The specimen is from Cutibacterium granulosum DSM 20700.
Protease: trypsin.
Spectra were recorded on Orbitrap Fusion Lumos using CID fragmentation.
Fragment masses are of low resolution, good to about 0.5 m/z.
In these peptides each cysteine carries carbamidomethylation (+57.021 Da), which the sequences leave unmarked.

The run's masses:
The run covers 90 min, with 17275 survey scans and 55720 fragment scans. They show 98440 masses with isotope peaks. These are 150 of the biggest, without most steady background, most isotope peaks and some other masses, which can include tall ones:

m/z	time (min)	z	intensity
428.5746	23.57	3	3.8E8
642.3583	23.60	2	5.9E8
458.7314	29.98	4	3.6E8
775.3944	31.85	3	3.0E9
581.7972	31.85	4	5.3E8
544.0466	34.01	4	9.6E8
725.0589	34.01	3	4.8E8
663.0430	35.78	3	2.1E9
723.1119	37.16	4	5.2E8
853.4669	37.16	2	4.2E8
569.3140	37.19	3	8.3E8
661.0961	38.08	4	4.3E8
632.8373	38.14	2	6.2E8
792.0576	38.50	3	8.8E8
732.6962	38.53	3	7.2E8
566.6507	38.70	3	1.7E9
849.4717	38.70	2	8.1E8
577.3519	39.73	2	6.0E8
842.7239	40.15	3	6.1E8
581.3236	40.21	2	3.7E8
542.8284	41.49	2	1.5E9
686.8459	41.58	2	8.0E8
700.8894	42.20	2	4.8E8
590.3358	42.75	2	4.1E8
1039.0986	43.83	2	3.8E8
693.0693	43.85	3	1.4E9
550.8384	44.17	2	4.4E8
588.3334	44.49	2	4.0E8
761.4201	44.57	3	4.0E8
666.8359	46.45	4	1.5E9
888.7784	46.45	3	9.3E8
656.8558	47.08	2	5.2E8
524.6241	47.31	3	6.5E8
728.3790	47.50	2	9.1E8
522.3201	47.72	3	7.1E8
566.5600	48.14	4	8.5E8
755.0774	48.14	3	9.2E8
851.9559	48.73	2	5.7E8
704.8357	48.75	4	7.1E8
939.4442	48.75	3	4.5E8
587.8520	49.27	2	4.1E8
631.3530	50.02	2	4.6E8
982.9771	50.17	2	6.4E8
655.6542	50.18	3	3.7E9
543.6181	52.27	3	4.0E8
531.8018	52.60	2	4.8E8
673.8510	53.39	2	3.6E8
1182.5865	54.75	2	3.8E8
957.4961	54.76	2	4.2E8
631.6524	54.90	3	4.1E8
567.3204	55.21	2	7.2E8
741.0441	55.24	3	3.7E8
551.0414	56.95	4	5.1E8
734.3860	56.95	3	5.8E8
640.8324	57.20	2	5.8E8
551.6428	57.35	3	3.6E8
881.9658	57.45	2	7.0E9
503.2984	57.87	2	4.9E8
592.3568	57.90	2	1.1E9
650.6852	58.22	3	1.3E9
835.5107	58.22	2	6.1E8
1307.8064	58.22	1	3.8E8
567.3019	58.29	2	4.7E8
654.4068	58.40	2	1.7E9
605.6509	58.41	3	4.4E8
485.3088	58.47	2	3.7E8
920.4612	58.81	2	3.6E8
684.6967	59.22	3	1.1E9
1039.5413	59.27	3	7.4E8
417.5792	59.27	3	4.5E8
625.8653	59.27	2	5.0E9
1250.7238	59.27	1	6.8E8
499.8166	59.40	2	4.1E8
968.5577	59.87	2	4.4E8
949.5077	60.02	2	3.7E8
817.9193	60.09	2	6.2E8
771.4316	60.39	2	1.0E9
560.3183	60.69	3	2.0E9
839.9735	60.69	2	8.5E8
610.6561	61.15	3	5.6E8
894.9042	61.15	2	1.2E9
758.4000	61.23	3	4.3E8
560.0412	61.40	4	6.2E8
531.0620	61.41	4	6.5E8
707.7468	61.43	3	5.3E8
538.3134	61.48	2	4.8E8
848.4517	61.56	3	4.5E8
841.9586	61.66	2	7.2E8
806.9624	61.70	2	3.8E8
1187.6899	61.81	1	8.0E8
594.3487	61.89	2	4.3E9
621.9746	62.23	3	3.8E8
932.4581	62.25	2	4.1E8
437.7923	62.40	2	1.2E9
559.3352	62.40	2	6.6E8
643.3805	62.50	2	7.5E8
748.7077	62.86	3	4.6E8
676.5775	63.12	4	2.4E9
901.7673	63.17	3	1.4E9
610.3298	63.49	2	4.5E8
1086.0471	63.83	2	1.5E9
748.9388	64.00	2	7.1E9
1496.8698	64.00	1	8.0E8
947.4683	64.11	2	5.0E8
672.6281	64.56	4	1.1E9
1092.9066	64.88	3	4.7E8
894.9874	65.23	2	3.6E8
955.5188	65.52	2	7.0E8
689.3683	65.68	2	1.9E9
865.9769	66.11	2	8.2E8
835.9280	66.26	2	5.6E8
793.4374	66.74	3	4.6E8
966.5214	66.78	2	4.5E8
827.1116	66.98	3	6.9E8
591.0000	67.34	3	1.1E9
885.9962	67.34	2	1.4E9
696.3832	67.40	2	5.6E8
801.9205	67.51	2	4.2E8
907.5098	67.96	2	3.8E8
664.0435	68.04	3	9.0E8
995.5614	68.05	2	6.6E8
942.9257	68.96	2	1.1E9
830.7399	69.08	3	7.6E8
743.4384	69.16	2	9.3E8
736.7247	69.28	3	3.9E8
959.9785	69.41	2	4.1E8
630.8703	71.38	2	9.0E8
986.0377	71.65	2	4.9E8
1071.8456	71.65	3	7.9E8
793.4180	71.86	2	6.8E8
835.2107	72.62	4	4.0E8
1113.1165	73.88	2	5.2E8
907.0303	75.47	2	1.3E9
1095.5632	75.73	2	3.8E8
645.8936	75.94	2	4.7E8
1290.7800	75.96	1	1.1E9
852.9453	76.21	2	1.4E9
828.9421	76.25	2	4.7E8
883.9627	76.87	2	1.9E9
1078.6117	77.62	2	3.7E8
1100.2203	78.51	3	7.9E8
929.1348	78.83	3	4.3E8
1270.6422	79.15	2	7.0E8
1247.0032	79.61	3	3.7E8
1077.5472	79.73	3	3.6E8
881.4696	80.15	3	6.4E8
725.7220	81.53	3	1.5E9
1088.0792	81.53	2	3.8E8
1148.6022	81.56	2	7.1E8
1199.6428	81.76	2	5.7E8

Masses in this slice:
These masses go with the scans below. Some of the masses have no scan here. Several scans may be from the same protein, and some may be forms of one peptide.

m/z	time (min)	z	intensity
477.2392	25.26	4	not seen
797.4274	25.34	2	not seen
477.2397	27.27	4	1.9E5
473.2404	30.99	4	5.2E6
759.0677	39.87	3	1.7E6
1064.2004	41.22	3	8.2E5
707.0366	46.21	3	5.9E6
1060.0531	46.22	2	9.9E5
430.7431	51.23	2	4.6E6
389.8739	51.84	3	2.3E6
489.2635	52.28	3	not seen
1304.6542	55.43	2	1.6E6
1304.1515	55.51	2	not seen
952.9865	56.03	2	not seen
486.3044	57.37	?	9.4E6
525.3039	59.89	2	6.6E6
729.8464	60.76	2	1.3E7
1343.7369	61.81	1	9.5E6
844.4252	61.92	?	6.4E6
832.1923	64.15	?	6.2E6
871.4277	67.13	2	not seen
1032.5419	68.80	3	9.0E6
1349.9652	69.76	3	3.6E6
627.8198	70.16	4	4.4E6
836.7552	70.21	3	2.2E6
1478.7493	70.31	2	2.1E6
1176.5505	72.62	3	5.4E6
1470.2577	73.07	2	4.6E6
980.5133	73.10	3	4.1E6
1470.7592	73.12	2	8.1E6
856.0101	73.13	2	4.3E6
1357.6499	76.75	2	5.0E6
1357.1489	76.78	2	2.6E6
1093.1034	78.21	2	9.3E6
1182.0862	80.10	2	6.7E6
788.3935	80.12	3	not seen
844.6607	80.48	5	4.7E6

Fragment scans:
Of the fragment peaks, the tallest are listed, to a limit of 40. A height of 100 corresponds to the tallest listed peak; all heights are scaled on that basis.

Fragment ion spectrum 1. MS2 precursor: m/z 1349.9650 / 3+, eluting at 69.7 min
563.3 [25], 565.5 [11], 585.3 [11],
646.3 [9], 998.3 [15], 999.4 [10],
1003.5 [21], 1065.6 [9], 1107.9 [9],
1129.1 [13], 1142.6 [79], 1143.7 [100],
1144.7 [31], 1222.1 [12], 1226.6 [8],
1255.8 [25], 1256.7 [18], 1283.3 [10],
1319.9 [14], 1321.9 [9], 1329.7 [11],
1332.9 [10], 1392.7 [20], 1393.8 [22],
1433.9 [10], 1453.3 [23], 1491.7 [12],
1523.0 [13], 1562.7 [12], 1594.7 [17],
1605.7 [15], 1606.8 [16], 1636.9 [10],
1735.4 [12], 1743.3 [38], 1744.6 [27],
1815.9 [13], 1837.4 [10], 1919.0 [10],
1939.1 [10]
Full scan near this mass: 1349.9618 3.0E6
Top candidate: unidentified

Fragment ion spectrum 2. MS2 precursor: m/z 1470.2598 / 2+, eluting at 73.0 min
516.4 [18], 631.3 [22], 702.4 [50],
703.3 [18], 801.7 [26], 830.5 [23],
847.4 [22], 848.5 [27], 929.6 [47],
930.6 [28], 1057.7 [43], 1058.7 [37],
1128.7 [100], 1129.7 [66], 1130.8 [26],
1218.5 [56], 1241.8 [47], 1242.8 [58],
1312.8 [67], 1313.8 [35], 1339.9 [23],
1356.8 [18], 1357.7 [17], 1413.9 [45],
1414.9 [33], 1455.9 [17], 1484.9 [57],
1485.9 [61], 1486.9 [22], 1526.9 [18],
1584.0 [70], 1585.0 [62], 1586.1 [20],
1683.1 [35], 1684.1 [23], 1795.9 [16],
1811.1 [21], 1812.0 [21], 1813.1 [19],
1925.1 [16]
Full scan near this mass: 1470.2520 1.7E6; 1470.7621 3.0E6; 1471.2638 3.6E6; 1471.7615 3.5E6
Top candidate: YVQNPNMPANQVVATALAQGAVADEVLR
Certainty: 0.99
Source protein: Lipoprotein (L860_08595, A0A9X5LSU3)
Peak identities:
y4	516.4
y5	631.3
y6	702.4
y6 isotope	703.3
y7	801.7
b7-NH3	830.5
b7	847.4
y9	929.6
y9 isotope	930.6
y10	1057.7
y11	1128.7
y24^2+	1218.5
y12	1241.8
y13	1312.8
y13 isotope	1313.8
b12	1356.8
b12 isotope	1357.7
y14	1413.9
y14 isotope	1414.9
b13	1455.9
y15	1484.9
y15 isotope	1485.9
b14	1526.9
y16	1584.0
y16 isotope	1585.0
y17	1683.1
y17 isotope	1684.1
y18	1811.1
y19	1925.1

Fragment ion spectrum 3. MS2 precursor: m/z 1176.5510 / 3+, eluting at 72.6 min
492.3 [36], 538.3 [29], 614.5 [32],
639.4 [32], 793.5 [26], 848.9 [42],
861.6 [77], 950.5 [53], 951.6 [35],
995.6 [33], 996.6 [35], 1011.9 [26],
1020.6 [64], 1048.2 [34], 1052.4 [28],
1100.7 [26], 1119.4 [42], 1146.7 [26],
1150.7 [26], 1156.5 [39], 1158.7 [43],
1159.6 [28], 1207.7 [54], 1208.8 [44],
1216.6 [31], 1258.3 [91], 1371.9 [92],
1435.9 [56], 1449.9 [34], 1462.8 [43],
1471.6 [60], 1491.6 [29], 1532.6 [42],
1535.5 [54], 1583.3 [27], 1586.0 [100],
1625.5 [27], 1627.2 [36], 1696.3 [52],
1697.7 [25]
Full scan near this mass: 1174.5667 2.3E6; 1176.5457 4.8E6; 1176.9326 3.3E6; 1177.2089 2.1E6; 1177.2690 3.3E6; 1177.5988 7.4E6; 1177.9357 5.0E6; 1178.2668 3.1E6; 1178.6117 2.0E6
Top candidate: NYWGYNTLGFFAPHAAYCSVGSLGQQVDEFK picked at isotope +1
Certainty: 0.85
Source protein: Glycogen debranching protein GlgX (H641_01828, U1FEG1)
Peak identities:
y4	538.3
b15-H2O^2+	861.6
y8	950.5
y8 isotope	951.6
b9-NH3	1052.4
y10	1150.7
y21^2+	1156.5
y11	1207.7
y11 isotope	1208.8
b10	1216.6
y23^2+	1258.3
y28^2+	1532.6
y29^2+	1625.5
y30-H2O^2+	1697.7

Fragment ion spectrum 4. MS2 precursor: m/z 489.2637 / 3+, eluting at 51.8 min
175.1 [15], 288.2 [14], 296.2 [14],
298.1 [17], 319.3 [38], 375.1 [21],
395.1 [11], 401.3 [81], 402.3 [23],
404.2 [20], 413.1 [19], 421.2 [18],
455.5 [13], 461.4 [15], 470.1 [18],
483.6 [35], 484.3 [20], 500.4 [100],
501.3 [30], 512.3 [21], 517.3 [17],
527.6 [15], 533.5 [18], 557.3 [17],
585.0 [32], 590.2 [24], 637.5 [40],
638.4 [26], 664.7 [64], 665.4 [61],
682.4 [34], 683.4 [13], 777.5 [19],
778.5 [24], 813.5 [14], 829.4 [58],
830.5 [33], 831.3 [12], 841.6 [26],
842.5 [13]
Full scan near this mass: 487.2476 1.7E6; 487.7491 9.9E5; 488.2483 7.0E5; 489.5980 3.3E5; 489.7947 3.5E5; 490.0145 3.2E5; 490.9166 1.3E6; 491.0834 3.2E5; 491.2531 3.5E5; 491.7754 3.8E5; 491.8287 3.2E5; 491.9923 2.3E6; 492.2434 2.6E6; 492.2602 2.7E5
Top candidate: no confident match

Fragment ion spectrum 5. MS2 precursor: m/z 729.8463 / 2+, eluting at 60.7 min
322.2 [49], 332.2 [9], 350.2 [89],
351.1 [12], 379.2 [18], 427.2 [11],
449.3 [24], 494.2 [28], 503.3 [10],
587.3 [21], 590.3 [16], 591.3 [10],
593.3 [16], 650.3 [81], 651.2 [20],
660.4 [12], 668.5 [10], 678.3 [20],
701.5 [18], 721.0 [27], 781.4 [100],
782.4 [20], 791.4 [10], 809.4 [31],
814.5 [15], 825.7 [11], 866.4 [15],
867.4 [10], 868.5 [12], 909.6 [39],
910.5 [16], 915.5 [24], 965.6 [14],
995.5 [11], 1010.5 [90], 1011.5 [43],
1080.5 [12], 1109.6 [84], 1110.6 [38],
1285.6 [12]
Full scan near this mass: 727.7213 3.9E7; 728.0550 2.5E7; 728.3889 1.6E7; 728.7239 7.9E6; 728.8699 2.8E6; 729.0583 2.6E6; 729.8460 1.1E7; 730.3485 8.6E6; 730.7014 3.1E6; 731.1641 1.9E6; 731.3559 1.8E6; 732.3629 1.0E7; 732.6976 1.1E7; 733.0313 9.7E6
Top candidate: YWVTQMGVDGFR
Certainty: 0.99
Source protein: Glycogen debranching protein GlgX (H641_01828, U1FEG1)
Peak identities:
y2 or a2	322.2
b2-H2O	332.2
b2	350.2
b2 isotope	351.1
y3	379.2
b3	449.3
y4	494.2
y5	593.3
y6	650.3
y6 isotope	651.2
b5-H2O	660.4
b5	678.3
precursor-H2O^2+	721.0
y7	781.4
y7 isotope	782.4
b6-H2O	791.4
b6	809.4
b7	866.4
b7 isotope	867.4
y8	909.6
y8 isotope	910.5
b8	965.6
y9	1010.5
y9 isotope	1011.5
b9	1080.5
y10	1109.6
y10 isotope	1110.6

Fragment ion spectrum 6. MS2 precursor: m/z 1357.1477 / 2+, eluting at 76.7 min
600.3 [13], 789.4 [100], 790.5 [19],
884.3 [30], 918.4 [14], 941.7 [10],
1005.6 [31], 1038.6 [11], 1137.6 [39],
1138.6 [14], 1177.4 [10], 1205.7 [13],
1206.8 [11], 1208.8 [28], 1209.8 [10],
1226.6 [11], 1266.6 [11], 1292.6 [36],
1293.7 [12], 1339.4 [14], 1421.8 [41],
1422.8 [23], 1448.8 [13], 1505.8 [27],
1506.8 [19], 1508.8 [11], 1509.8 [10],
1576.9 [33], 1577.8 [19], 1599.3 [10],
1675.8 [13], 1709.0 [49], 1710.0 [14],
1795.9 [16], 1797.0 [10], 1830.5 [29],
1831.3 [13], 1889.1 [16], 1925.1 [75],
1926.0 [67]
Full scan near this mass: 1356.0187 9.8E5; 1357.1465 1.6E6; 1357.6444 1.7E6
Top candidate: LGQWDPQNVVAGGVSSLSEPWSGSQQ
Certainty: 0.90
Source protein: Lipoprotein (L860_08595, A0A9X5LSU3)
Peak identities:
b5	600.3
y7	789.4
y7 isotope	790.5
y8	918.4
y9	1005.6
b9	1038.6
b10	1137.6
b10 isotope	1138.6
y11	1205.7
y11 isotope	1206.8
b11	1208.8
b11 isotope	1209.8
y12	1292.6
y12 isotope	1293.7
b14	1421.8
b14 isotope	1422.8
y14	1448.8
y15	1505.8
y15 isotope	1506.8
b15	1508.8
b15 isotope	1509.8
y16	1576.9
y17	1675.8
b17	1709.0
b17 isotope	1710.0
b18	1795.9
b18 isotope	1797.0
y19	1889.1
b19	1925.1
b19 isotope	1926.0

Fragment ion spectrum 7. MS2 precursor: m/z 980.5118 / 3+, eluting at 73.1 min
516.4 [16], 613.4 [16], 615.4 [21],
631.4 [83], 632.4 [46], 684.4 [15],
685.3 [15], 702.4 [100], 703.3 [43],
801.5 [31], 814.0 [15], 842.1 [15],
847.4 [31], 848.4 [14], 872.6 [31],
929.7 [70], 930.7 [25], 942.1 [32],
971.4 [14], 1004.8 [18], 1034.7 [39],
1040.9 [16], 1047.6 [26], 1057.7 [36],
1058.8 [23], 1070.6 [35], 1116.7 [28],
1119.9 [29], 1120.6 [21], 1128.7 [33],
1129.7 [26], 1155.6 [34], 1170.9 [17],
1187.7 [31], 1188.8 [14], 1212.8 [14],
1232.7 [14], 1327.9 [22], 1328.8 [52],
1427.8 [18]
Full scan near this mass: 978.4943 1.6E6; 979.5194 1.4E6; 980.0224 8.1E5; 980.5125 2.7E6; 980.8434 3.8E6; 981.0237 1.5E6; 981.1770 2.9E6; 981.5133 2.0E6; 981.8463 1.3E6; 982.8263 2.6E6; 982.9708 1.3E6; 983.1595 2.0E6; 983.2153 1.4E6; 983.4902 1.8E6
The same neutral mass as scan 2, in a different charge state and at about the same time. The peaks in common include that scan's b7, y4, y5, y6, y7, y9, y10 and y11.
Top candidate: YVQNPNMPANQVVATALAQGAVADEVLR
Certainty: 0.90
Source protein: Lipoprotein (L860_08595, A0A9X5LSU3)
Peak identities:
y4	516.4
y5-H2O	613.4
y5	631.4
y6-H2O	684.4
y6	702.4
y6 isotope	703.3
y7	801.5
y17^2+	842.1
b7	847.4
b7 isotope	848.4
y8	872.6
y9	929.7
y9 isotope	930.7
b18^2+	942.1
b20^2+	1034.7
y10	1057.7
y10 isotope	1058.8
b22^2+	1119.9
y11	1128.7
b23^2+	1155.6
b24^2+	1212.8
a13	1427.8

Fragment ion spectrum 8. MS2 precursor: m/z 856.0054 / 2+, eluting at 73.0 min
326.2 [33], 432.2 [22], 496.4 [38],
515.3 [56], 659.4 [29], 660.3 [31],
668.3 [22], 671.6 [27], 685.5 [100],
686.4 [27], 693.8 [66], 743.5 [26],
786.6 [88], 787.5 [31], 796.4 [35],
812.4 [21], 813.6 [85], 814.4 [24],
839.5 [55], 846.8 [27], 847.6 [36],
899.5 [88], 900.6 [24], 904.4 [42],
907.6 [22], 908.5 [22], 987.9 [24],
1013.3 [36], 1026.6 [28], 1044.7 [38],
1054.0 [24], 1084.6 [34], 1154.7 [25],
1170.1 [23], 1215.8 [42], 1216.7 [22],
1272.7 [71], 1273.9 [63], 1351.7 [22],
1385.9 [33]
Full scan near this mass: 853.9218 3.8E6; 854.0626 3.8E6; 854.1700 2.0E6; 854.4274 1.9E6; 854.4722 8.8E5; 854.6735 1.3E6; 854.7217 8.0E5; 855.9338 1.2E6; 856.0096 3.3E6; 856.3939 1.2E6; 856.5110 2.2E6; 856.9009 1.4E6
Top candidate: LIVIGGDGSLTGLNLLR
Certainty: 0.90
Source protein: 6-phosphofructokinase (L860_07000, A0A9X5LTH3)
Peak identities:
b3	326.2
b5	496.4
y4	515.3
b7	668.3
y6	685.5
y6 isotope	686.4
y14^2+	693.8
y7	786.6
y7 isotope	787.5
b9	812.4
y8	899.5
y8 isotope	900.6
b10-H2O	907.6
b11	1026.6
y12	1215.8
y12 isotope	1216.7
y13	1272.7
y13 isotope	1273.9
y14	1385.9

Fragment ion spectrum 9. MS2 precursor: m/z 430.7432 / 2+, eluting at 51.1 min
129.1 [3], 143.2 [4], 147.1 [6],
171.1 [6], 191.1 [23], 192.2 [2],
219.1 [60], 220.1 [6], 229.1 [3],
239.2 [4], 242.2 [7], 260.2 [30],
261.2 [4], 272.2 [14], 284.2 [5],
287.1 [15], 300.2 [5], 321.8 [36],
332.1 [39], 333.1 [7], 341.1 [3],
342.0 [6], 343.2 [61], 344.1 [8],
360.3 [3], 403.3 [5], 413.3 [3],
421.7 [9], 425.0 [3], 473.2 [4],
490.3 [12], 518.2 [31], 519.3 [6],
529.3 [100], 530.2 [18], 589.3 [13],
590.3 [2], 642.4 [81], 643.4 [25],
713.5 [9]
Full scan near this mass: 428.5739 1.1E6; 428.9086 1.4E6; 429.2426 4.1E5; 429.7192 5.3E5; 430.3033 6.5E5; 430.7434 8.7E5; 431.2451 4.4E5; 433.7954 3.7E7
Top candidate: FALWAPR
Certainty: 0.99
Source protein: Glycogen debranching protein GlgX (H641_01828, U1FEG1)
Peak identities:
a2	191.1
b2	219.1
y2	272.2
y5^2+	321.8
b3	332.1
y3	343.2
precursor-H2O^2+	421.7
a4	490.3
b4	518.2
b4 isotope	519.3
y4	529.3
y4 isotope	530.2
b5	589.3
b5 isotope	590.3
y5	642.4
y5 isotope	643.4
y6	713.5

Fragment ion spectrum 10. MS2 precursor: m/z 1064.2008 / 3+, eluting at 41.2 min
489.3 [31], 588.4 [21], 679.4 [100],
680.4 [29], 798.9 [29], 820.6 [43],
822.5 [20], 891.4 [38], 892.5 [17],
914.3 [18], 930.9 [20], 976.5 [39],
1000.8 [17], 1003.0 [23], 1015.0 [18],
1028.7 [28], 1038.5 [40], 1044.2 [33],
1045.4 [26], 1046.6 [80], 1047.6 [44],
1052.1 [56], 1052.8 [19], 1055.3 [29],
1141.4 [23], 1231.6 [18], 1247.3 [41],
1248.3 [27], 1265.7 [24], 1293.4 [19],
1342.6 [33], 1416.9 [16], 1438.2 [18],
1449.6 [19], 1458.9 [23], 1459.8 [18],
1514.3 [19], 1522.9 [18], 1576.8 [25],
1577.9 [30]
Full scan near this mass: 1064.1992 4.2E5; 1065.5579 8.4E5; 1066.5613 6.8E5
Top candidate: not identified

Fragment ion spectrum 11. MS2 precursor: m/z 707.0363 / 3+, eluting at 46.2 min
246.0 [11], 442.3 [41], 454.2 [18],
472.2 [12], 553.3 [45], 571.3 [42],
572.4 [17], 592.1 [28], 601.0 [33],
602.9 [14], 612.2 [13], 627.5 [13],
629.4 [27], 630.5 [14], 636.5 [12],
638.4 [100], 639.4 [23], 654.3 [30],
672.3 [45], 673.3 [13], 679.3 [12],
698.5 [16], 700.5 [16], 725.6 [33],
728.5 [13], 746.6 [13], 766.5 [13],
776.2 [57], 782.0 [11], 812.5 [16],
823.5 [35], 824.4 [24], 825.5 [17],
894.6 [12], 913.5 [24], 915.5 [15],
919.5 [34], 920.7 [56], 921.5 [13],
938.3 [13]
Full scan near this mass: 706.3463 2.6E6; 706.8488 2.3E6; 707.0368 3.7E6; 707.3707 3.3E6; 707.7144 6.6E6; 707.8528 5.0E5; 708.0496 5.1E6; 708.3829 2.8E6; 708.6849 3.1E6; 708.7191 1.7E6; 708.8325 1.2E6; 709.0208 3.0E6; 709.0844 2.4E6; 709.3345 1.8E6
Top candidate: IAIMHAGGPAPGMNTAAQALAR
Certainty: 0.90
Source protein: 6-phosphofructokinase (L860_07000, A0A9X5LTH3)
Peak identities:
y2	246.0
y12^2+	601.0
b13^2+	602.9
y13-H2O^2+	627.5
y6	629.4
y6 isotope	630.5
y13^2+	636.5
y7	700.5
y9	915.5
b10	919.5

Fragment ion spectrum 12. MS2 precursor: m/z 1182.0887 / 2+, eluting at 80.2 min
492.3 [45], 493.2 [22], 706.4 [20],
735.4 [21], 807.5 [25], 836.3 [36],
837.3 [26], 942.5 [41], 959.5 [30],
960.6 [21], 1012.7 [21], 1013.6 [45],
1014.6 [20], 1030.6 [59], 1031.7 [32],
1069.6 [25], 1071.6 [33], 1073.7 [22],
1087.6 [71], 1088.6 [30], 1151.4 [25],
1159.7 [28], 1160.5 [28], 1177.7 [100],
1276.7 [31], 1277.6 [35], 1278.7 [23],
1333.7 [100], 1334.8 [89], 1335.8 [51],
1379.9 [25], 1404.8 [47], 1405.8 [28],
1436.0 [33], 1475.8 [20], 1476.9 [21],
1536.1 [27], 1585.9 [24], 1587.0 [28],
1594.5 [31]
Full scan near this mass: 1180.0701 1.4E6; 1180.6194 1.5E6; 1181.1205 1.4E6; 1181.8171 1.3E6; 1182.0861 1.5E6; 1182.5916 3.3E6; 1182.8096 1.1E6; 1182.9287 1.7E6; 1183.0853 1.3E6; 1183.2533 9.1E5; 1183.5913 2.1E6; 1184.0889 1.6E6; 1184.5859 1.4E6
Top candidate: NLMATMLLAAGVPMITAGDEMGR
Certainty: 0.90
Source protein: Glycogen debranching protein GlgX (H641_01828, U1FEG1)
Peak identities:
y4	492.3
y7	735.4
y8	836.3
b9-NH3	942.5
b9	959.5
b9 isotope	960.6
b10-H2O	1012.7
b10-NH3	1013.6
b10-NH3 isotope	1014.6
b10	1030.6
b10 isotope	1031.7
b11-H2O	1069.6
b11	1087.6
b11 isotope	1088.6
y11-H2O	1159.7
y11	1177.7
y12	1276.7
y13	1333.7
y13 isotope	1334.8
y14	1404.8
y14 isotope	1405.8
y15	1475.8
y15 isotope	1476.9

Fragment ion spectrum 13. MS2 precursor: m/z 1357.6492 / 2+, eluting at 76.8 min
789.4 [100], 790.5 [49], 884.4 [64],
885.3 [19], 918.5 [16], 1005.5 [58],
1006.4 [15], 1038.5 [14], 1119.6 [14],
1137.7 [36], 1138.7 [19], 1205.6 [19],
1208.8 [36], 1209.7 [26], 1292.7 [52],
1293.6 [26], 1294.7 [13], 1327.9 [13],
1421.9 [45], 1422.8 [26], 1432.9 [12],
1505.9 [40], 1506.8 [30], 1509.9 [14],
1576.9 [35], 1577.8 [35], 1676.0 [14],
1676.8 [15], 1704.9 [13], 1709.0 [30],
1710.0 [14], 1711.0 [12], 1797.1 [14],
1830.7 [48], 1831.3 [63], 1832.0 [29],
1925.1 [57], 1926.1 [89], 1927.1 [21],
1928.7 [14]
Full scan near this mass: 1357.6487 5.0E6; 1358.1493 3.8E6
Top candidate: LGQWDPQNVVAGGVSSLSEPWSGSQQ picked at isotope +1
Certainty: 0.90
Source protein: Lipoprotein (L860_08595, A0A9X5LSU3)
Peak identities:
y7	789.4
y7 isotope	790.5
y8	918.5
y9	1005.5
y9 isotope	1006.4
b9	1038.5
b10-H2O	1119.6
b10	1137.7
b10 isotope	1138.7
y11	1205.6
b11	1208.8
b11 isotope	1209.7
y12	1292.7
y12 isotope	1293.6
b14	1421.9
b14 isotope	1422.8
y15	1505.9
y15 isotope	1506.8
y16	1576.9
y16 isotope	1577.8
y17	1676.0
y17 isotope	1676.8
b17	1709.0
b17 isotope	1710.0
b19	1925.1

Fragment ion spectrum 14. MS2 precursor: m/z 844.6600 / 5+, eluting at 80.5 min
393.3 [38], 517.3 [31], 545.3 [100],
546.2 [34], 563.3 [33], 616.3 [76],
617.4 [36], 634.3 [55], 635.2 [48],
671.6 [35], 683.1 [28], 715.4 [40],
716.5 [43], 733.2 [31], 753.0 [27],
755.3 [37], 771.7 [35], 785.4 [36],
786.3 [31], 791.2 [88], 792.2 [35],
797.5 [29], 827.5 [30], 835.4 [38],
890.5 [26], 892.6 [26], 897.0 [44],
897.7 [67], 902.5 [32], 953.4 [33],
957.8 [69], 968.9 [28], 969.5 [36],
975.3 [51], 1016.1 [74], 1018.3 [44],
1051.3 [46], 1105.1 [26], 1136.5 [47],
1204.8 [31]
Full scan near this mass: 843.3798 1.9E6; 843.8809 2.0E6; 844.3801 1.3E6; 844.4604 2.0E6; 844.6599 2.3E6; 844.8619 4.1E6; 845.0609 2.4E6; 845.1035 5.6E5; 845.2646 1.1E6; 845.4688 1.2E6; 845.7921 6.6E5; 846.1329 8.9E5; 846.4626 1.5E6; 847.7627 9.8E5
Top candidate: GTYAGLAYPAVIEHLVSLGVTAVELLPVHHFVSEPFSVAK picked at isotope +1
Certainty: 0.60
Source protein: Glycogen debranching protein GlgX (H641_01828, U1FEG1), if the peptide is right
Peak identities:
b4	393.3
b6	563.3
b7	634.3
b8	797.5
y17^2+	968.9
y18^2+	1018.3

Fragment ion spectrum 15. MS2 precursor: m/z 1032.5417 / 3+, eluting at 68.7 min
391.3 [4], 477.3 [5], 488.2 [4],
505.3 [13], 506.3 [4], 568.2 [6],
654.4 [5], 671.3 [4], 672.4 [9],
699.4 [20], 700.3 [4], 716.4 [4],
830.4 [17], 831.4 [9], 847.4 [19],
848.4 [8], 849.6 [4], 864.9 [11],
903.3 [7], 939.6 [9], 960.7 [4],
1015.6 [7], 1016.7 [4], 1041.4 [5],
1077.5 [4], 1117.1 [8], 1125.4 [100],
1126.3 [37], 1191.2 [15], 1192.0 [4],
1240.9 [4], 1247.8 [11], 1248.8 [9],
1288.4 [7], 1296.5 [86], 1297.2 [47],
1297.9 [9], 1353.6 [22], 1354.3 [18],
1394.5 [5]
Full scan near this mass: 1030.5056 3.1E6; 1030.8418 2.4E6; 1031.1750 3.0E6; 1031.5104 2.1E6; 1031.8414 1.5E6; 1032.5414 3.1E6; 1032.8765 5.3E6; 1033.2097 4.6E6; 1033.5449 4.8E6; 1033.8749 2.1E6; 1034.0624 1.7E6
Relative to scan 2, this peptide measures about 156.10 Da heavier. Shared peaks include that scan's b7. Shifted by that mass, divided by the ion's charge: scan 2's y4 to 672.4 (y5 here), y24^2+ to 1296.5 (y25^2+ here).
Top candidate: YVQNPNMPANQVVATALAQGAVADEVLRR
Certainty: 0.90
Source protein: Lipoprotein (L860_08595, A0A9X5LSU3)
Peak identities:
b3	391.3
a4	477.3
b4-NH3	488.2
b4	505.3
b4 isotope	506.3
y5-H2O	654.4
y5	672.4
b6-NH3 or y13^2+	699.4
b6	716.4
b7-NH3	830.4
b7-NH3 isotope	831.4
b7	847.4
b7 isotope	848.4
y25^3+	864.9
y8-H2O or y27-H2O^3+	939.6
b9	1015.6
b9 isotope	1016.7
y20^2+	1041.4
y22^2+	1125.4
y24^2+	1247.8
y25^2+	1296.5
y26^2+	1353.6

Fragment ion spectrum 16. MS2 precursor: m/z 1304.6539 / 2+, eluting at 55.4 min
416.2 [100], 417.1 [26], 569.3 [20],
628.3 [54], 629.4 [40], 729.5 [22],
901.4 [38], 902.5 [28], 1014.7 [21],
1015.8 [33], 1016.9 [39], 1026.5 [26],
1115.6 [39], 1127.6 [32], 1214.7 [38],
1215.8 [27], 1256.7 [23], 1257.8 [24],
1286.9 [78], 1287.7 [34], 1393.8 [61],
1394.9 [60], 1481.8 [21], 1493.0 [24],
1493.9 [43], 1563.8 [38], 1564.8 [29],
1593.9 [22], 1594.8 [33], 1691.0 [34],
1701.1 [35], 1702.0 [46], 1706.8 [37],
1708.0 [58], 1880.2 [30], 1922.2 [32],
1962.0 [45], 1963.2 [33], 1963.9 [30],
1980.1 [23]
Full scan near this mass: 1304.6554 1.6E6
Top candidate: WASTLQGYHAVHELLTATPDSPGR picked at isotope +1
Certainty: 0.90
Source protein: 6-phosphofructokinase (L860_07000, A0A9X5LTH3)
Peak identities:
y4	416.2
y4 isotope	417.1
y6	628.3
y7	729.5
y9	901.4
y9 isotope	902.5
y10	1014.7
b9-H2O	1026.5
b10	1115.6
y11	1127.6
b11	1214.7
b11 isotope	1215.8
y12	1256.7
y13	1393.8
y13 isotope	1394.9
y14	1493.0
y15	1563.8
y15 isotope	1564.8
b14	1593.9
y16	1701.1
y16 isotope	1702.0
b15	1706.8
b18-H2O	1962.0
b18-H2O isotope	1963.2
b18	1980.1

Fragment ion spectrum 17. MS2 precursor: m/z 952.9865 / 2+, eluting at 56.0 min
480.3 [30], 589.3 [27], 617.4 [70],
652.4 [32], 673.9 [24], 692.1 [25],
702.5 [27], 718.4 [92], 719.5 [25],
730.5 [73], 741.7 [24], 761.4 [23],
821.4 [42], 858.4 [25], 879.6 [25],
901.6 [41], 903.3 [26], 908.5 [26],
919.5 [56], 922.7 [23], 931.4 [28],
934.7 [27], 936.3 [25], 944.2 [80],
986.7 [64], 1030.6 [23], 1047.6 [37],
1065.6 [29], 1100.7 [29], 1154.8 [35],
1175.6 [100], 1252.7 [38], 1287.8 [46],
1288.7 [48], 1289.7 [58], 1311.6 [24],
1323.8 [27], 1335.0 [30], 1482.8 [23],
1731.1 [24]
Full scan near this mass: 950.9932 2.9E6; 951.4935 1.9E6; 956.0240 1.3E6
Top candidate: (-17.03)-QVVLGHIQQGGSPSPFDR
Certainty: 0.99
Source protein: 6-phosphofructokinase (L860_07000, A0A9X5LTH3)
Peak identities:
b5	480.3
a6	589.3
b6	617.4
a7	702.5
y6	718.4
y6 isotope	719.5
b7	730.5
b8	858.4
y9	919.5
precursor-H2O^2+	944.2
b9	986.7
y10	1047.6
b11	1100.7
y11	1175.6
y12	1288.7
y14	1482.8
b17	1731.1

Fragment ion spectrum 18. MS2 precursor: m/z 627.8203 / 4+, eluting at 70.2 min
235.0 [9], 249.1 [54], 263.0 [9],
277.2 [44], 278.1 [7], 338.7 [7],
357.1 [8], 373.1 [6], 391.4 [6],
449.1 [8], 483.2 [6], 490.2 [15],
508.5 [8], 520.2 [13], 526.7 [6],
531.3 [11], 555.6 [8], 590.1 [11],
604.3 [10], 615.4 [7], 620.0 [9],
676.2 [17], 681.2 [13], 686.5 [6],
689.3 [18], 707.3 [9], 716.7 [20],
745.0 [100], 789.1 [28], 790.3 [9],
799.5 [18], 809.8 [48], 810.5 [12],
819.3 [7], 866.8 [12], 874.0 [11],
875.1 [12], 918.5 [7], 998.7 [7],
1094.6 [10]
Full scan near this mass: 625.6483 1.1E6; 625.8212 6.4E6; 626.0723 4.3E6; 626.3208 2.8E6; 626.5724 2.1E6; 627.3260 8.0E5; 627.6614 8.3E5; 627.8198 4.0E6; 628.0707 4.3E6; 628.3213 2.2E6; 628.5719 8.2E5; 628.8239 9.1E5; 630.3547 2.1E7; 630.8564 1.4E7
Top candidate: IYLNEEGISLDDLAHDVHWLR
Certainty: 0.90
Source protein: 6-phosphofructokinase (L860_07000, A0A9X5LTH3)
Peak identities:
a2	249.1
b2	277.2
y11^2+	689.3
y18^3+	707.3
y19^3+ or y12^2+	745.0
y13^2+	789.1
b7	819.3
y15^2+	874.0

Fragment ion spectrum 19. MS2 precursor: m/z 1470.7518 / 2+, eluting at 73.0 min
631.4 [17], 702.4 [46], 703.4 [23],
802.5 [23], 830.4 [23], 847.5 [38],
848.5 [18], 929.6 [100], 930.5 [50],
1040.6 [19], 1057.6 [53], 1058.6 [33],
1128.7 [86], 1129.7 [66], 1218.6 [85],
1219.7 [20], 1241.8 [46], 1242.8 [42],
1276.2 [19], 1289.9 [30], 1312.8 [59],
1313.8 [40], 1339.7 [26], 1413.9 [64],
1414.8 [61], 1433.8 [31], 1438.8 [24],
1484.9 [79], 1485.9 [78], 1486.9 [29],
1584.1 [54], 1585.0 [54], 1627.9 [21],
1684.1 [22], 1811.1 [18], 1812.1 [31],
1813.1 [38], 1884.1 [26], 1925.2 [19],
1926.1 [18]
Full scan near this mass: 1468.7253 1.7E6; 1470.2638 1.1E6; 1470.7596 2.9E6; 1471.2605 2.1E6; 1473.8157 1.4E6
Top candidate: YVQNPNMPANQ(+0.98)VVATALAQGAVADEVLR
Certainty: 0.20
Other possibilities: YVQNPN(+0.98)MPANQVVATALAQGAVADEVLR (confidence 0.20); YVQNPNMPAN(+0.98)QVVATALAQGAVADEVLR (confidence 0.20); YVQN(+0.98)PNMPANQVVATALAQGAVADEVLR (confidence 0.05)
Source protein: Lipoprotein (L860_08595, A0A9X5LSU3), if the peptide is right
Peak identities, taking the likeliest candidate:
y5	631.4
y6	702.4
y6 isotope	703.4
b7-NH3	830.4
b7	847.5
b7 isotope	848.5
y9	929.6
y9 isotope	930.5
y10-NH3	1040.6
y10	1057.6
y10 isotope	1058.6
y11	1128.7
y12	1241.8
y12 isotope	1242.8
y13	1312.8
y13 isotope	1313.8
b12-H2O	1339.7
y14	1413.9
y14 isotope	1414.8
b13-H2O	1438.8
y15	1484.9
y15 isotope	1485.9
y16	1584.1
y16 isotope	1585.0
y18	1812.1
b17	1813.1
b18	1884.1
y19	1926.1

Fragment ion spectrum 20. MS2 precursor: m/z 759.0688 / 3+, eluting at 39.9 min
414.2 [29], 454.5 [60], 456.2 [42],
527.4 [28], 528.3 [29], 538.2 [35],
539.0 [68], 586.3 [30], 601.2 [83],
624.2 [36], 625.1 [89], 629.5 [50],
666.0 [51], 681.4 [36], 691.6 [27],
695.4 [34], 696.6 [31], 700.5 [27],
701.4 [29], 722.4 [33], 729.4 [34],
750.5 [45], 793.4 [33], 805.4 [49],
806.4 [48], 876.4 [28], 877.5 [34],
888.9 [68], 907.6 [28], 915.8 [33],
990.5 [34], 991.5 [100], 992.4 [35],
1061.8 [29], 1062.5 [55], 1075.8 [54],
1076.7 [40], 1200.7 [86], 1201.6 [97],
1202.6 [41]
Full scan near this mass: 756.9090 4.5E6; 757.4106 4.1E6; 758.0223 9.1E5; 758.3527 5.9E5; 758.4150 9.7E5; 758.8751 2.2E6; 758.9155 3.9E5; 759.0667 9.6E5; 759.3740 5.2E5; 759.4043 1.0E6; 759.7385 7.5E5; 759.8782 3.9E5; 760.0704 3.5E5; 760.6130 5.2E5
Compared with scan 11, this peptide measures about 156.10 Da heavier. Recurring here: that scan's y6, y7, y9 and y12^2+. Moved by the same mass: scan 11's b10 to 1075.8 (b11 here).
Top candidate: RIAIMHAGGPAPGMNTAAQALAR
Certainty: 0.90
Source protein: 6-phosphofructokinase (L860_07000, A0A9X5LTH3)
Peak identities:
b4 or b9^2+	454.5
b11^2+	538.2
y12^2+	601.2
y6	629.5
y7	700.5
b22^3+ or y22-H2O^3+	701.4
b6	722.4
b7	793.4
b9	907.6
y9	915.8
b11	1075.8
b11 isotope	1076.7
y12	1200.7

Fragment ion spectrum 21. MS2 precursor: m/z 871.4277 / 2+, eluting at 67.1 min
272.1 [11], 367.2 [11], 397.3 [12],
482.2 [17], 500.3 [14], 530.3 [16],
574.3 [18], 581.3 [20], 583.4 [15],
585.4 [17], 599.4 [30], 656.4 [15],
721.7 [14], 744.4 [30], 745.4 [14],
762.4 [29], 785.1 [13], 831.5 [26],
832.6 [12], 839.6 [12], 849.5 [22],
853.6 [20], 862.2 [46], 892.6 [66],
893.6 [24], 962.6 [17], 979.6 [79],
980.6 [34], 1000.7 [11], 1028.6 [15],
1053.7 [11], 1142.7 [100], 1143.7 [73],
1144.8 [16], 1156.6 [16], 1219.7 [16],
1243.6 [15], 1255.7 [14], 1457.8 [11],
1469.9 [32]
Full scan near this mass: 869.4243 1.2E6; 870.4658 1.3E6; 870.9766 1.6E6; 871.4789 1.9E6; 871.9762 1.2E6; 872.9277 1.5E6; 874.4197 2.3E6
Top candidate: TCGYLALMSGIAAGAER picked at isotope +1
Certainty: 0.75
Source protein: 6-phosphofructokinase (L860_07000, A0A9X5LTH3), if the peptide is right
Peak identities:
b4	482.2
y6	574.3
y8	744.4
y8 isotope	745.4
b7-NH3	762.4
y9	831.5
y9 isotope	832.6
precursor-H2O^2+	862.2
y10	962.6

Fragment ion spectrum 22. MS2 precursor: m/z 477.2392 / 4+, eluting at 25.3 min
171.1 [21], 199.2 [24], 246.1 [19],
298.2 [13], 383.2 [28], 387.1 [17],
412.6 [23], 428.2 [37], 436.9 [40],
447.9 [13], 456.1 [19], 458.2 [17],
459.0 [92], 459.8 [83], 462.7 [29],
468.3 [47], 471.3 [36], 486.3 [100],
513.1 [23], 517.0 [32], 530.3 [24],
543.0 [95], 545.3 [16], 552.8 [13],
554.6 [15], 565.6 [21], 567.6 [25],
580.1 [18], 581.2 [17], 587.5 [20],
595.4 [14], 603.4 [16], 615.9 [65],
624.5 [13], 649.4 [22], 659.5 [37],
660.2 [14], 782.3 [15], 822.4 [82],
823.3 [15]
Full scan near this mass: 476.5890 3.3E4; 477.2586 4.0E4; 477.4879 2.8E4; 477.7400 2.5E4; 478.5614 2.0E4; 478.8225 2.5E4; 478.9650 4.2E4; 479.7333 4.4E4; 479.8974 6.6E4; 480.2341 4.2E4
Top candidate: RRPMDESVIYEM(+15.99)HVK
Certainty: 0.99
Source protein: Glycogen debranching protein GlgX (H641_01828, U1FEG1)
Peak identities:
y2	246.1
y3	383.2
b7^2+	436.9
y11^3+	456.1
y7^2+	468.3
b8^2+	486.3
y4	530.3
b9^2+	543.0
b14^3+	587.5
b10^2+	624.5
y5	659.5
y6	822.4
y6 isotope	823.3

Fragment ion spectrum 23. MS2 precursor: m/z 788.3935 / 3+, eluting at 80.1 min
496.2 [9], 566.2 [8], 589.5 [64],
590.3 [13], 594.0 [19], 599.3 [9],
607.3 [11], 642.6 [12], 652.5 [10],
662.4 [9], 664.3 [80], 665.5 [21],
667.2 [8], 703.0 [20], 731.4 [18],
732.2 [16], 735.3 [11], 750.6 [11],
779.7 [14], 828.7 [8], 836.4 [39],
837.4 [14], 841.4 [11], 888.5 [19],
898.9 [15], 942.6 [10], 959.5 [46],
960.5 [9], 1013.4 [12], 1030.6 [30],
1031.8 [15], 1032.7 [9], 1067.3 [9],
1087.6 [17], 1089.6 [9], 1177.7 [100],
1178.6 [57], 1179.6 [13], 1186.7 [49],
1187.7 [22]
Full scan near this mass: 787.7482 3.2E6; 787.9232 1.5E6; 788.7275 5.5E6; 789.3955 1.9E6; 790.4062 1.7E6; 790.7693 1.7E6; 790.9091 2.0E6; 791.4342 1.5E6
The same neutral mass as scan 12, in a different charge state and at about the same time. The peaks in common include scan 12's b9, b10, b11, y7, y8 and y11.
Top candidate: NLMATMLLAAGVPMITAGDEMGR
Certainty: 0.90
Source protein: Glycogen debranching protein GlgX (H641_01828, U1FEG1)
Peak identities:
y11^2+	589.5
y5-NH3	590.3
b12^2+	594.0
y5	607.3
b13^2+	642.6
b6	662.4
y6	664.3
y6 isotope	665.5
y13^2+	667.2
y14^2+	703.0
y7	735.3
y8	836.4
y8 isotope	837.4
b8	888.5
b9	959.5
b9 isotope	960.5
b10	1030.6
b10 isotope	1031.8
b11	1087.6
y11	1177.7
y11 isotope	1178.6
b12	1186.7
b12 isotope	1187.7

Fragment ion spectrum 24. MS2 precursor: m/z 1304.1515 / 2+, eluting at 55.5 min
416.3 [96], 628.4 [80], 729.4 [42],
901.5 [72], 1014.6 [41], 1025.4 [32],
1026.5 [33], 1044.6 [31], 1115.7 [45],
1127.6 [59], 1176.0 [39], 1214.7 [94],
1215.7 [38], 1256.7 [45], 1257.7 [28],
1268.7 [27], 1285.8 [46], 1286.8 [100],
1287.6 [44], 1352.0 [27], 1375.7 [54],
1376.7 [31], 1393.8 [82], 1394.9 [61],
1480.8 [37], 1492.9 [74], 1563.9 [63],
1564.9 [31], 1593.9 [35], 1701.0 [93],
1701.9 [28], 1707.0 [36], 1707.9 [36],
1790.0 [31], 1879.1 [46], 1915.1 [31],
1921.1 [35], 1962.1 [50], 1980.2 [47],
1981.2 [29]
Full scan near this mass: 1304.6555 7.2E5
Top candidate: WASTLQGYHAVHELLTATPDSPGR
Certainty: 0.98
Source protein: 6-phosphofructokinase (L860_07000, A0A9X5LTH3)
Peak identities:
y4	416.3
y6	628.4
y7	729.4
y9	901.5
y10	1014.6
b9-H2O	1026.5
b9	1044.6
b10	1115.7
y11	1127.6
y22^2+	1176.0
b11	1214.7
b11 isotope	1215.7
y12	1256.7
y12 isotope	1257.7
b12	1352.0
y13	1393.8
y13 isotope	1394.9
b13	1480.8
y14	1492.9
y15	1563.9
y15 isotope	1564.9
b14	1593.9
y16	1701.0
y16 isotope	1701.9
b15	1707.0
b15 isotope	1707.9
b16-H2O	1790.0
b17	1879.1
y18	1921.1
b18-H2O	1962.1
b18	1980.2
b18 isotope	1981.2

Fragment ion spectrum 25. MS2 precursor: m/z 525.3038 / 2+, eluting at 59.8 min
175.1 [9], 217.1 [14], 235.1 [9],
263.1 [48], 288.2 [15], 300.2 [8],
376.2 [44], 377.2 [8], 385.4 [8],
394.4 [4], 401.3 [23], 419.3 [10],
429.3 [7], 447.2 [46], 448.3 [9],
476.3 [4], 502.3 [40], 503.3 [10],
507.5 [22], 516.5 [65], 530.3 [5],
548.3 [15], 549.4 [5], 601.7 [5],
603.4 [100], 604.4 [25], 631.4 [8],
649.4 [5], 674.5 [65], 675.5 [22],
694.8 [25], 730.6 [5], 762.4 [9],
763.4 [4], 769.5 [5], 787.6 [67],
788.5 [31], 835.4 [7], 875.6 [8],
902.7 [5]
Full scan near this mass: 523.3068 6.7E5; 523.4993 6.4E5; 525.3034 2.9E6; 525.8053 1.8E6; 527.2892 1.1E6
Top candidate: FDLATTLIR
Certainty: 0.99
Source protein: Glycogen debranching protein GlgX (H641_01828, U1FEG1)
Peak identities:
y1	175.1
a2	235.1
b2	263.1
y2	288.2
b3	376.2
b3 isotope	377.2
y7-H2O^2+	385.4
y7^2+	394.4
y3	401.3
a4	419.3
b4-H2O	429.3
b4	447.2
b4 isotope	448.3
y4	502.3
y4 isotope	503.3
precursor-H2O^2+	516.5
b5-H2O	530.3
b5	548.3
b5 isotope	549.4
y5	603.4
y5 isotope	604.4
b6-H2O	631.4
b6	649.4
y6	674.5
y6 isotope	675.5
b7	762.4
b7 isotope	763.4
y7-H2O	769.5
y7	787.6
y7 isotope	788.5
b8	875.6
y8	902.7

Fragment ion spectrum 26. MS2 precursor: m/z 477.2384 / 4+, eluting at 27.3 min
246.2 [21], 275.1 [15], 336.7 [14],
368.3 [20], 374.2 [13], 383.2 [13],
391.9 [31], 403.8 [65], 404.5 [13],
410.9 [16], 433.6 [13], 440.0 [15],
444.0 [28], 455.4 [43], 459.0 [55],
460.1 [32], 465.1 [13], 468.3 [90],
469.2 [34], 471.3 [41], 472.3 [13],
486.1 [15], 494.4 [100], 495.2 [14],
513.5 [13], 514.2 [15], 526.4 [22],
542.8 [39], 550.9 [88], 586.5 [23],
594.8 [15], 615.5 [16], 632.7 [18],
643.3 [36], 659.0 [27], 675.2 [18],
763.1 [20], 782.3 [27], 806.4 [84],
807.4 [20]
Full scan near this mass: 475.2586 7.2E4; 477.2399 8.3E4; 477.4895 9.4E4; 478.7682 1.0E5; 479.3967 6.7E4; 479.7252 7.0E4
Top candidate: RRPM(+15.99)DESVIYEMHVK
Certainty: 0.99
Source protein: Glycogen debranching protein GlgX (H641_01828, U1FEG1)
Peak identities:
y2	246.2
b5^2+	336.7
y3	383.2
y6^2+	403.8
b11^3+	465.1
b8^2+	494.4
y4	514.2
b9^2+	550.9
b10^2+	632.7
y5	643.3
y11^2+	675.2
y6	806.4
y6 isotope	807.4

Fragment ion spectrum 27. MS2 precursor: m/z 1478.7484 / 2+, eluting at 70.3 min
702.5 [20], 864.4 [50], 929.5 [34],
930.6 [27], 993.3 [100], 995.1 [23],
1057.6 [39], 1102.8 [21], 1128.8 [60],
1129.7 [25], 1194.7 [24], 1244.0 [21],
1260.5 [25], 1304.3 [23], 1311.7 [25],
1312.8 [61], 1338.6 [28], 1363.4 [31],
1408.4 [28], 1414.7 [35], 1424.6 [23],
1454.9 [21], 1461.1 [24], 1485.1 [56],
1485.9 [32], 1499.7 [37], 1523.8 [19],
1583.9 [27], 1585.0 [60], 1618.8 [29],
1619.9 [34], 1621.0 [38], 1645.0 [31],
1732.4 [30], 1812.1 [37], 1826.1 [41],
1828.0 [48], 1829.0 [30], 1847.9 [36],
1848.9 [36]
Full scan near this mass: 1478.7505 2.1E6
Top candidate: YVQN(+0.98)PNM(+15.99)PANQVVATALAQGAVADEVLR
Certainty: 0.35
Other possibilities: YVQNPN(+0.98)M(+15.99)PANQVVATALAQGAVADEVLR (confidence 0.20); YVQ(+0.98)NPNM(+15.99)PANQVVATALAQGAVADEVLR (confidence 0.20); YVQNPNM(+15.99)PANQ(+0.98)VVATALAQGAVADEVLR (confidence 0.10)
Source protein: Lipoprotein (L860_08595, A0A9X5LSU3), if the peptide is right
Peak identities, taking the likeliest candidate:
y6	702.5
b7	864.4
y9	929.5
y10	1057.6
y11	1128.8
y13	1312.8
b13-H2O	1454.9
y15	1485.1
y15 isotope	1485.9
y16	1583.9
b15	1645.0

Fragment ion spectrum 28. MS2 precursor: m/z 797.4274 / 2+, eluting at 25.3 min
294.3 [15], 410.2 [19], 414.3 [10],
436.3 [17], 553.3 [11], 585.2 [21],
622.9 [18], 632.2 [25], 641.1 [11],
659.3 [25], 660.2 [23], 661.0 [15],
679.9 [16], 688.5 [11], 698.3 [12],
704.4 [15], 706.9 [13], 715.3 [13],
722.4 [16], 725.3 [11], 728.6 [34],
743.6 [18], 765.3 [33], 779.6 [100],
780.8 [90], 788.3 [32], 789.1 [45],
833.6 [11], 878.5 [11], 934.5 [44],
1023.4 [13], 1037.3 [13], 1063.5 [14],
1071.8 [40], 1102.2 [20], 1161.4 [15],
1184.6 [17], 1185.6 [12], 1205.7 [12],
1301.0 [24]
Top candidate: no peptide assigned

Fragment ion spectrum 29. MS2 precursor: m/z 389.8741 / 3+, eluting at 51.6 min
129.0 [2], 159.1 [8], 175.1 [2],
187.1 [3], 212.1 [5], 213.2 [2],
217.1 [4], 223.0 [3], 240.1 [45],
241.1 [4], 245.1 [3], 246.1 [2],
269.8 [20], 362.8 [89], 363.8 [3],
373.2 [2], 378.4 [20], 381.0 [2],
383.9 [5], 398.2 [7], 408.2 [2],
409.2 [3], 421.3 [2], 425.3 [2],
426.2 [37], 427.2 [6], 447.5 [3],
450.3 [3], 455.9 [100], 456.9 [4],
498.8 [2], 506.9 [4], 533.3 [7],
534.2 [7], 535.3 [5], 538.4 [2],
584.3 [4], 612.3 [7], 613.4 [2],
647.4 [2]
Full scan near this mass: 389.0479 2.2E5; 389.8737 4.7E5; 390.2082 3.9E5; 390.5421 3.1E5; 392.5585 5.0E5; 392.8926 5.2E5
Top candidate: EQWWLHLR
Certainty: 0.99
Source protein: 6-phosphofructokinase (L860_07000, A0A9X5LTH3)
Peak identities:
Imm-W	159.1
y1	175.1
b2-H2O	240.1
y4^2+	269.8
y5^2+	362.8
y3	425.3
b3-H2O	426.2
y6^2+	455.9
y4	538.4

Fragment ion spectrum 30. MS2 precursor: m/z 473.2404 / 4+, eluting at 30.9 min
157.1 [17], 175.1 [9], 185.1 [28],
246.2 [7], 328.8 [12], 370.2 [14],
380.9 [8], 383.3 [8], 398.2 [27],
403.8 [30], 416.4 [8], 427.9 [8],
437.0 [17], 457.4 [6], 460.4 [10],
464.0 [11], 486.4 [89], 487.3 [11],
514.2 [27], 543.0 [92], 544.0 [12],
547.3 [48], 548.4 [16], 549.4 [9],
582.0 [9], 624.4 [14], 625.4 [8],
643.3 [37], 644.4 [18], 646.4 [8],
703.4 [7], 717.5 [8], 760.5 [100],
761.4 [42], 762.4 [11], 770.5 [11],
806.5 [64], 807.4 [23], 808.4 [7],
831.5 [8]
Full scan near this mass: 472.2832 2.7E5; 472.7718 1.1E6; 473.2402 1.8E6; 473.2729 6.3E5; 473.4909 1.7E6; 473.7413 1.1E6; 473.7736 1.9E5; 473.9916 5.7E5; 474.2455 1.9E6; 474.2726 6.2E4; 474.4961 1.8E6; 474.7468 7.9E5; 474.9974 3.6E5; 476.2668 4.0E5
Relative to scan 26, this peptide measures about 15.99 Da lighter. The peaks in common include scan 26's y2, y3, y4, y5, y6 and y6^2+. Moved by the same mass, divided by the ion's charge: scan 26's b5^2+ to 328.8, b8^2+ to 486.4, b9^2+ to 543.0, b10^2+ to 624.4.
Top candidate: RRPMDESVIYEMHVK
Certainty: 0.99
Source protein: Glycogen debranching protein GlgX (H641_01828, U1FEG1)
Peak identities:
b2^2+	157.1
y2	246.2
b5^2+	328.8
y3	383.3
y6^2+	403.8
b7-H2O^2+	427.9
b7^2+	437.0
y7^2+	460.4
b8^2+	486.4
y4	514.2
b9^2+	543.0
b14^3+	582.0
b10^2+	624.4
y5	643.3
y5 isotope	644.4
y6	806.5
y6 isotope	807.4

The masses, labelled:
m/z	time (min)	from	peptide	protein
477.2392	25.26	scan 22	RRPMDESVIYEM(+15.99)HVK	Glycogen debranching protein GlgX (U1FEG1)
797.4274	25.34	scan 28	no label	-
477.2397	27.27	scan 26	RRPM(+15.99)DESVIYEMHVK	Glycogen debranching protein GlgX (U1FEG1)
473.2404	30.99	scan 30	RRPMDESVIYEMHVK	Glycogen debranching protein GlgX (U1FEG1)
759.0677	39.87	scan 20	RIAIMHAGGPAPGMNTAAQALAR	6-phosphofructokinase (A0A9X5LTH3)
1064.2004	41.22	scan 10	no label	-
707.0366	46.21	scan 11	IAIMHAGGPAPGMNTAAQALAR	6-phosphofructokinase (A0A9X5LTH3)
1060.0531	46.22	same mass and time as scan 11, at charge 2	IAIMHAGGPAPGMNTAAQALAR	6-phosphofructokinase (A0A9X5LTH3)
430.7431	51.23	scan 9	FALWAPR	Glycogen debranching protein GlgX (U1FEG1)
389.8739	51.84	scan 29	EQWWLHLR	6-phosphofructokinase (A0A9X5LTH3)
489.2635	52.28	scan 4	no label	-
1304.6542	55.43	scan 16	WASTLQGYHAVHELLTATPDSPGR picked at isotope +1	6-phosphofructokinase (A0A9X5LTH3)
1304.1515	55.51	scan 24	WASTLQGYHAVHELLTATPDSPGR	6-phosphofructokinase (A0A9X5LTH3)
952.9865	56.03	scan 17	(-17.03)-QVVLGHIQQGGSPSPFDR	6-phosphofructokinase (A0A9X5LTH3)
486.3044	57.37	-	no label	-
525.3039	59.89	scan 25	FDLATTLIR	Glycogen debranching protein GlgX (U1FEG1)
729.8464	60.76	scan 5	YWVTQMGVDGFR	Glycogen debranching protein GlgX (U1FEG1)
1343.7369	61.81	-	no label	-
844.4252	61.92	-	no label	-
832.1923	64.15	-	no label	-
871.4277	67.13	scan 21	TCGYLALMSGIAAGAER picked at isotope +1 (uncertain)	6-phosphofructokinase (A0A9X5LTH3), if the peptide is right
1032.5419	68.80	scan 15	YVQNPNMPANQVVATALAQGAVADEVLRR	Lipoprotein (A0A9X5LSU3)
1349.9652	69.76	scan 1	no label	-
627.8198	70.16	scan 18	IYLNEEGISLDDLAHDVHWLR	6-phosphofructokinase (A0A9X5LTH3)
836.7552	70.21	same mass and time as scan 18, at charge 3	IYLNEEGISLDDLAHDVHWLR	6-phosphofructokinase (A0A9X5LTH3)
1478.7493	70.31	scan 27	YVQN(+0.98)PNM(+15.99)PANQVVATALAQGAVADEVLR (only a guess)	Lipoprotein (A0A9X5LSU3), if the peptide is right
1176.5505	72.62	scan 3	NYWGYNTLGFFAPHAAYCSVGSLGQQVDEFK picked at isotope +1	Glycogen debranching protein GlgX (U1FEG1)
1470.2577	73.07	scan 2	YVQNPNMPANQVVATALAQGAVADEVLR	Lipoprotein (A0A9X5LSU3)
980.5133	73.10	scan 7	YVQNPNMPANQVVATALAQGAVADEVLR	Lipoprotein (A0A9X5LSU3)
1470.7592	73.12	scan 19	YVQNPNMPANQ(+0.98)VVATALAQGAVADEVLR (only a guess)	Lipoprotein (A0A9X5LSU3), if the peptide is right
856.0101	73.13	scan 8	LIVIGGDGSLTGLNLLR	6-phosphofructokinase (A0A9X5LTH3)
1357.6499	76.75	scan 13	LGQWDPQNVVAGGVSSLSEPWSGSQQ picked at isotope +1	Lipoprotein (A0A9X5LSU3)
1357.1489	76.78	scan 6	LGQWDPQNVVAGGVSSLSEPWSGSQQ	Lipoprotein (A0A9X5LSU3)
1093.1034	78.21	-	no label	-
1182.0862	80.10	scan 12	NLMATMLLAAGVPMITAGDEMGR	Glycogen debranching protein GlgX (U1FEG1)
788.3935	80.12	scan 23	NLMATMLLAAGVPMITAGDEMGR	Glycogen debranching protein GlgX (U1FEG1)
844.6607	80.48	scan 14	GTYAGLAYPAVIEHLVSLGVTAVELLPVHHFVSEPFSVAK picked at isotope +1 (uncertain)	Glycogen debranching protein GlgX (U1FEG1), if the peptide is right

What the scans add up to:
- Scans 2, 6, 7, 13 and 15: 3 peptides of Lipoprotein (L860_08595, A0A9X5LSU3). These scans cover residues 55-83 and 148-173 of its 173 residues. Scans 19 and 27 may belong here too.
- Scans 3, 5, 9, 12, 22, 23, 25, 26 and 30: 6 peptides of Glycogen debranching protein GlgX (H641_01828, U1FEG1). These scans cover residues 28-34, 153-167, 225-255, 334-354 and 507-529 of its 748 residues. Scan 14 may belong here too.
- Scans 8, 11, 16, 17, 18, 20, 24 and 29: 7 peptides of 6-phosphofructokinase (L860_07000, A0A9X5LTH3). These scans cover residues 117-133, 315-338, 410-432, 601-621, 664-681 and 737-744 of its 764 residues. Scan 21 may belong here too.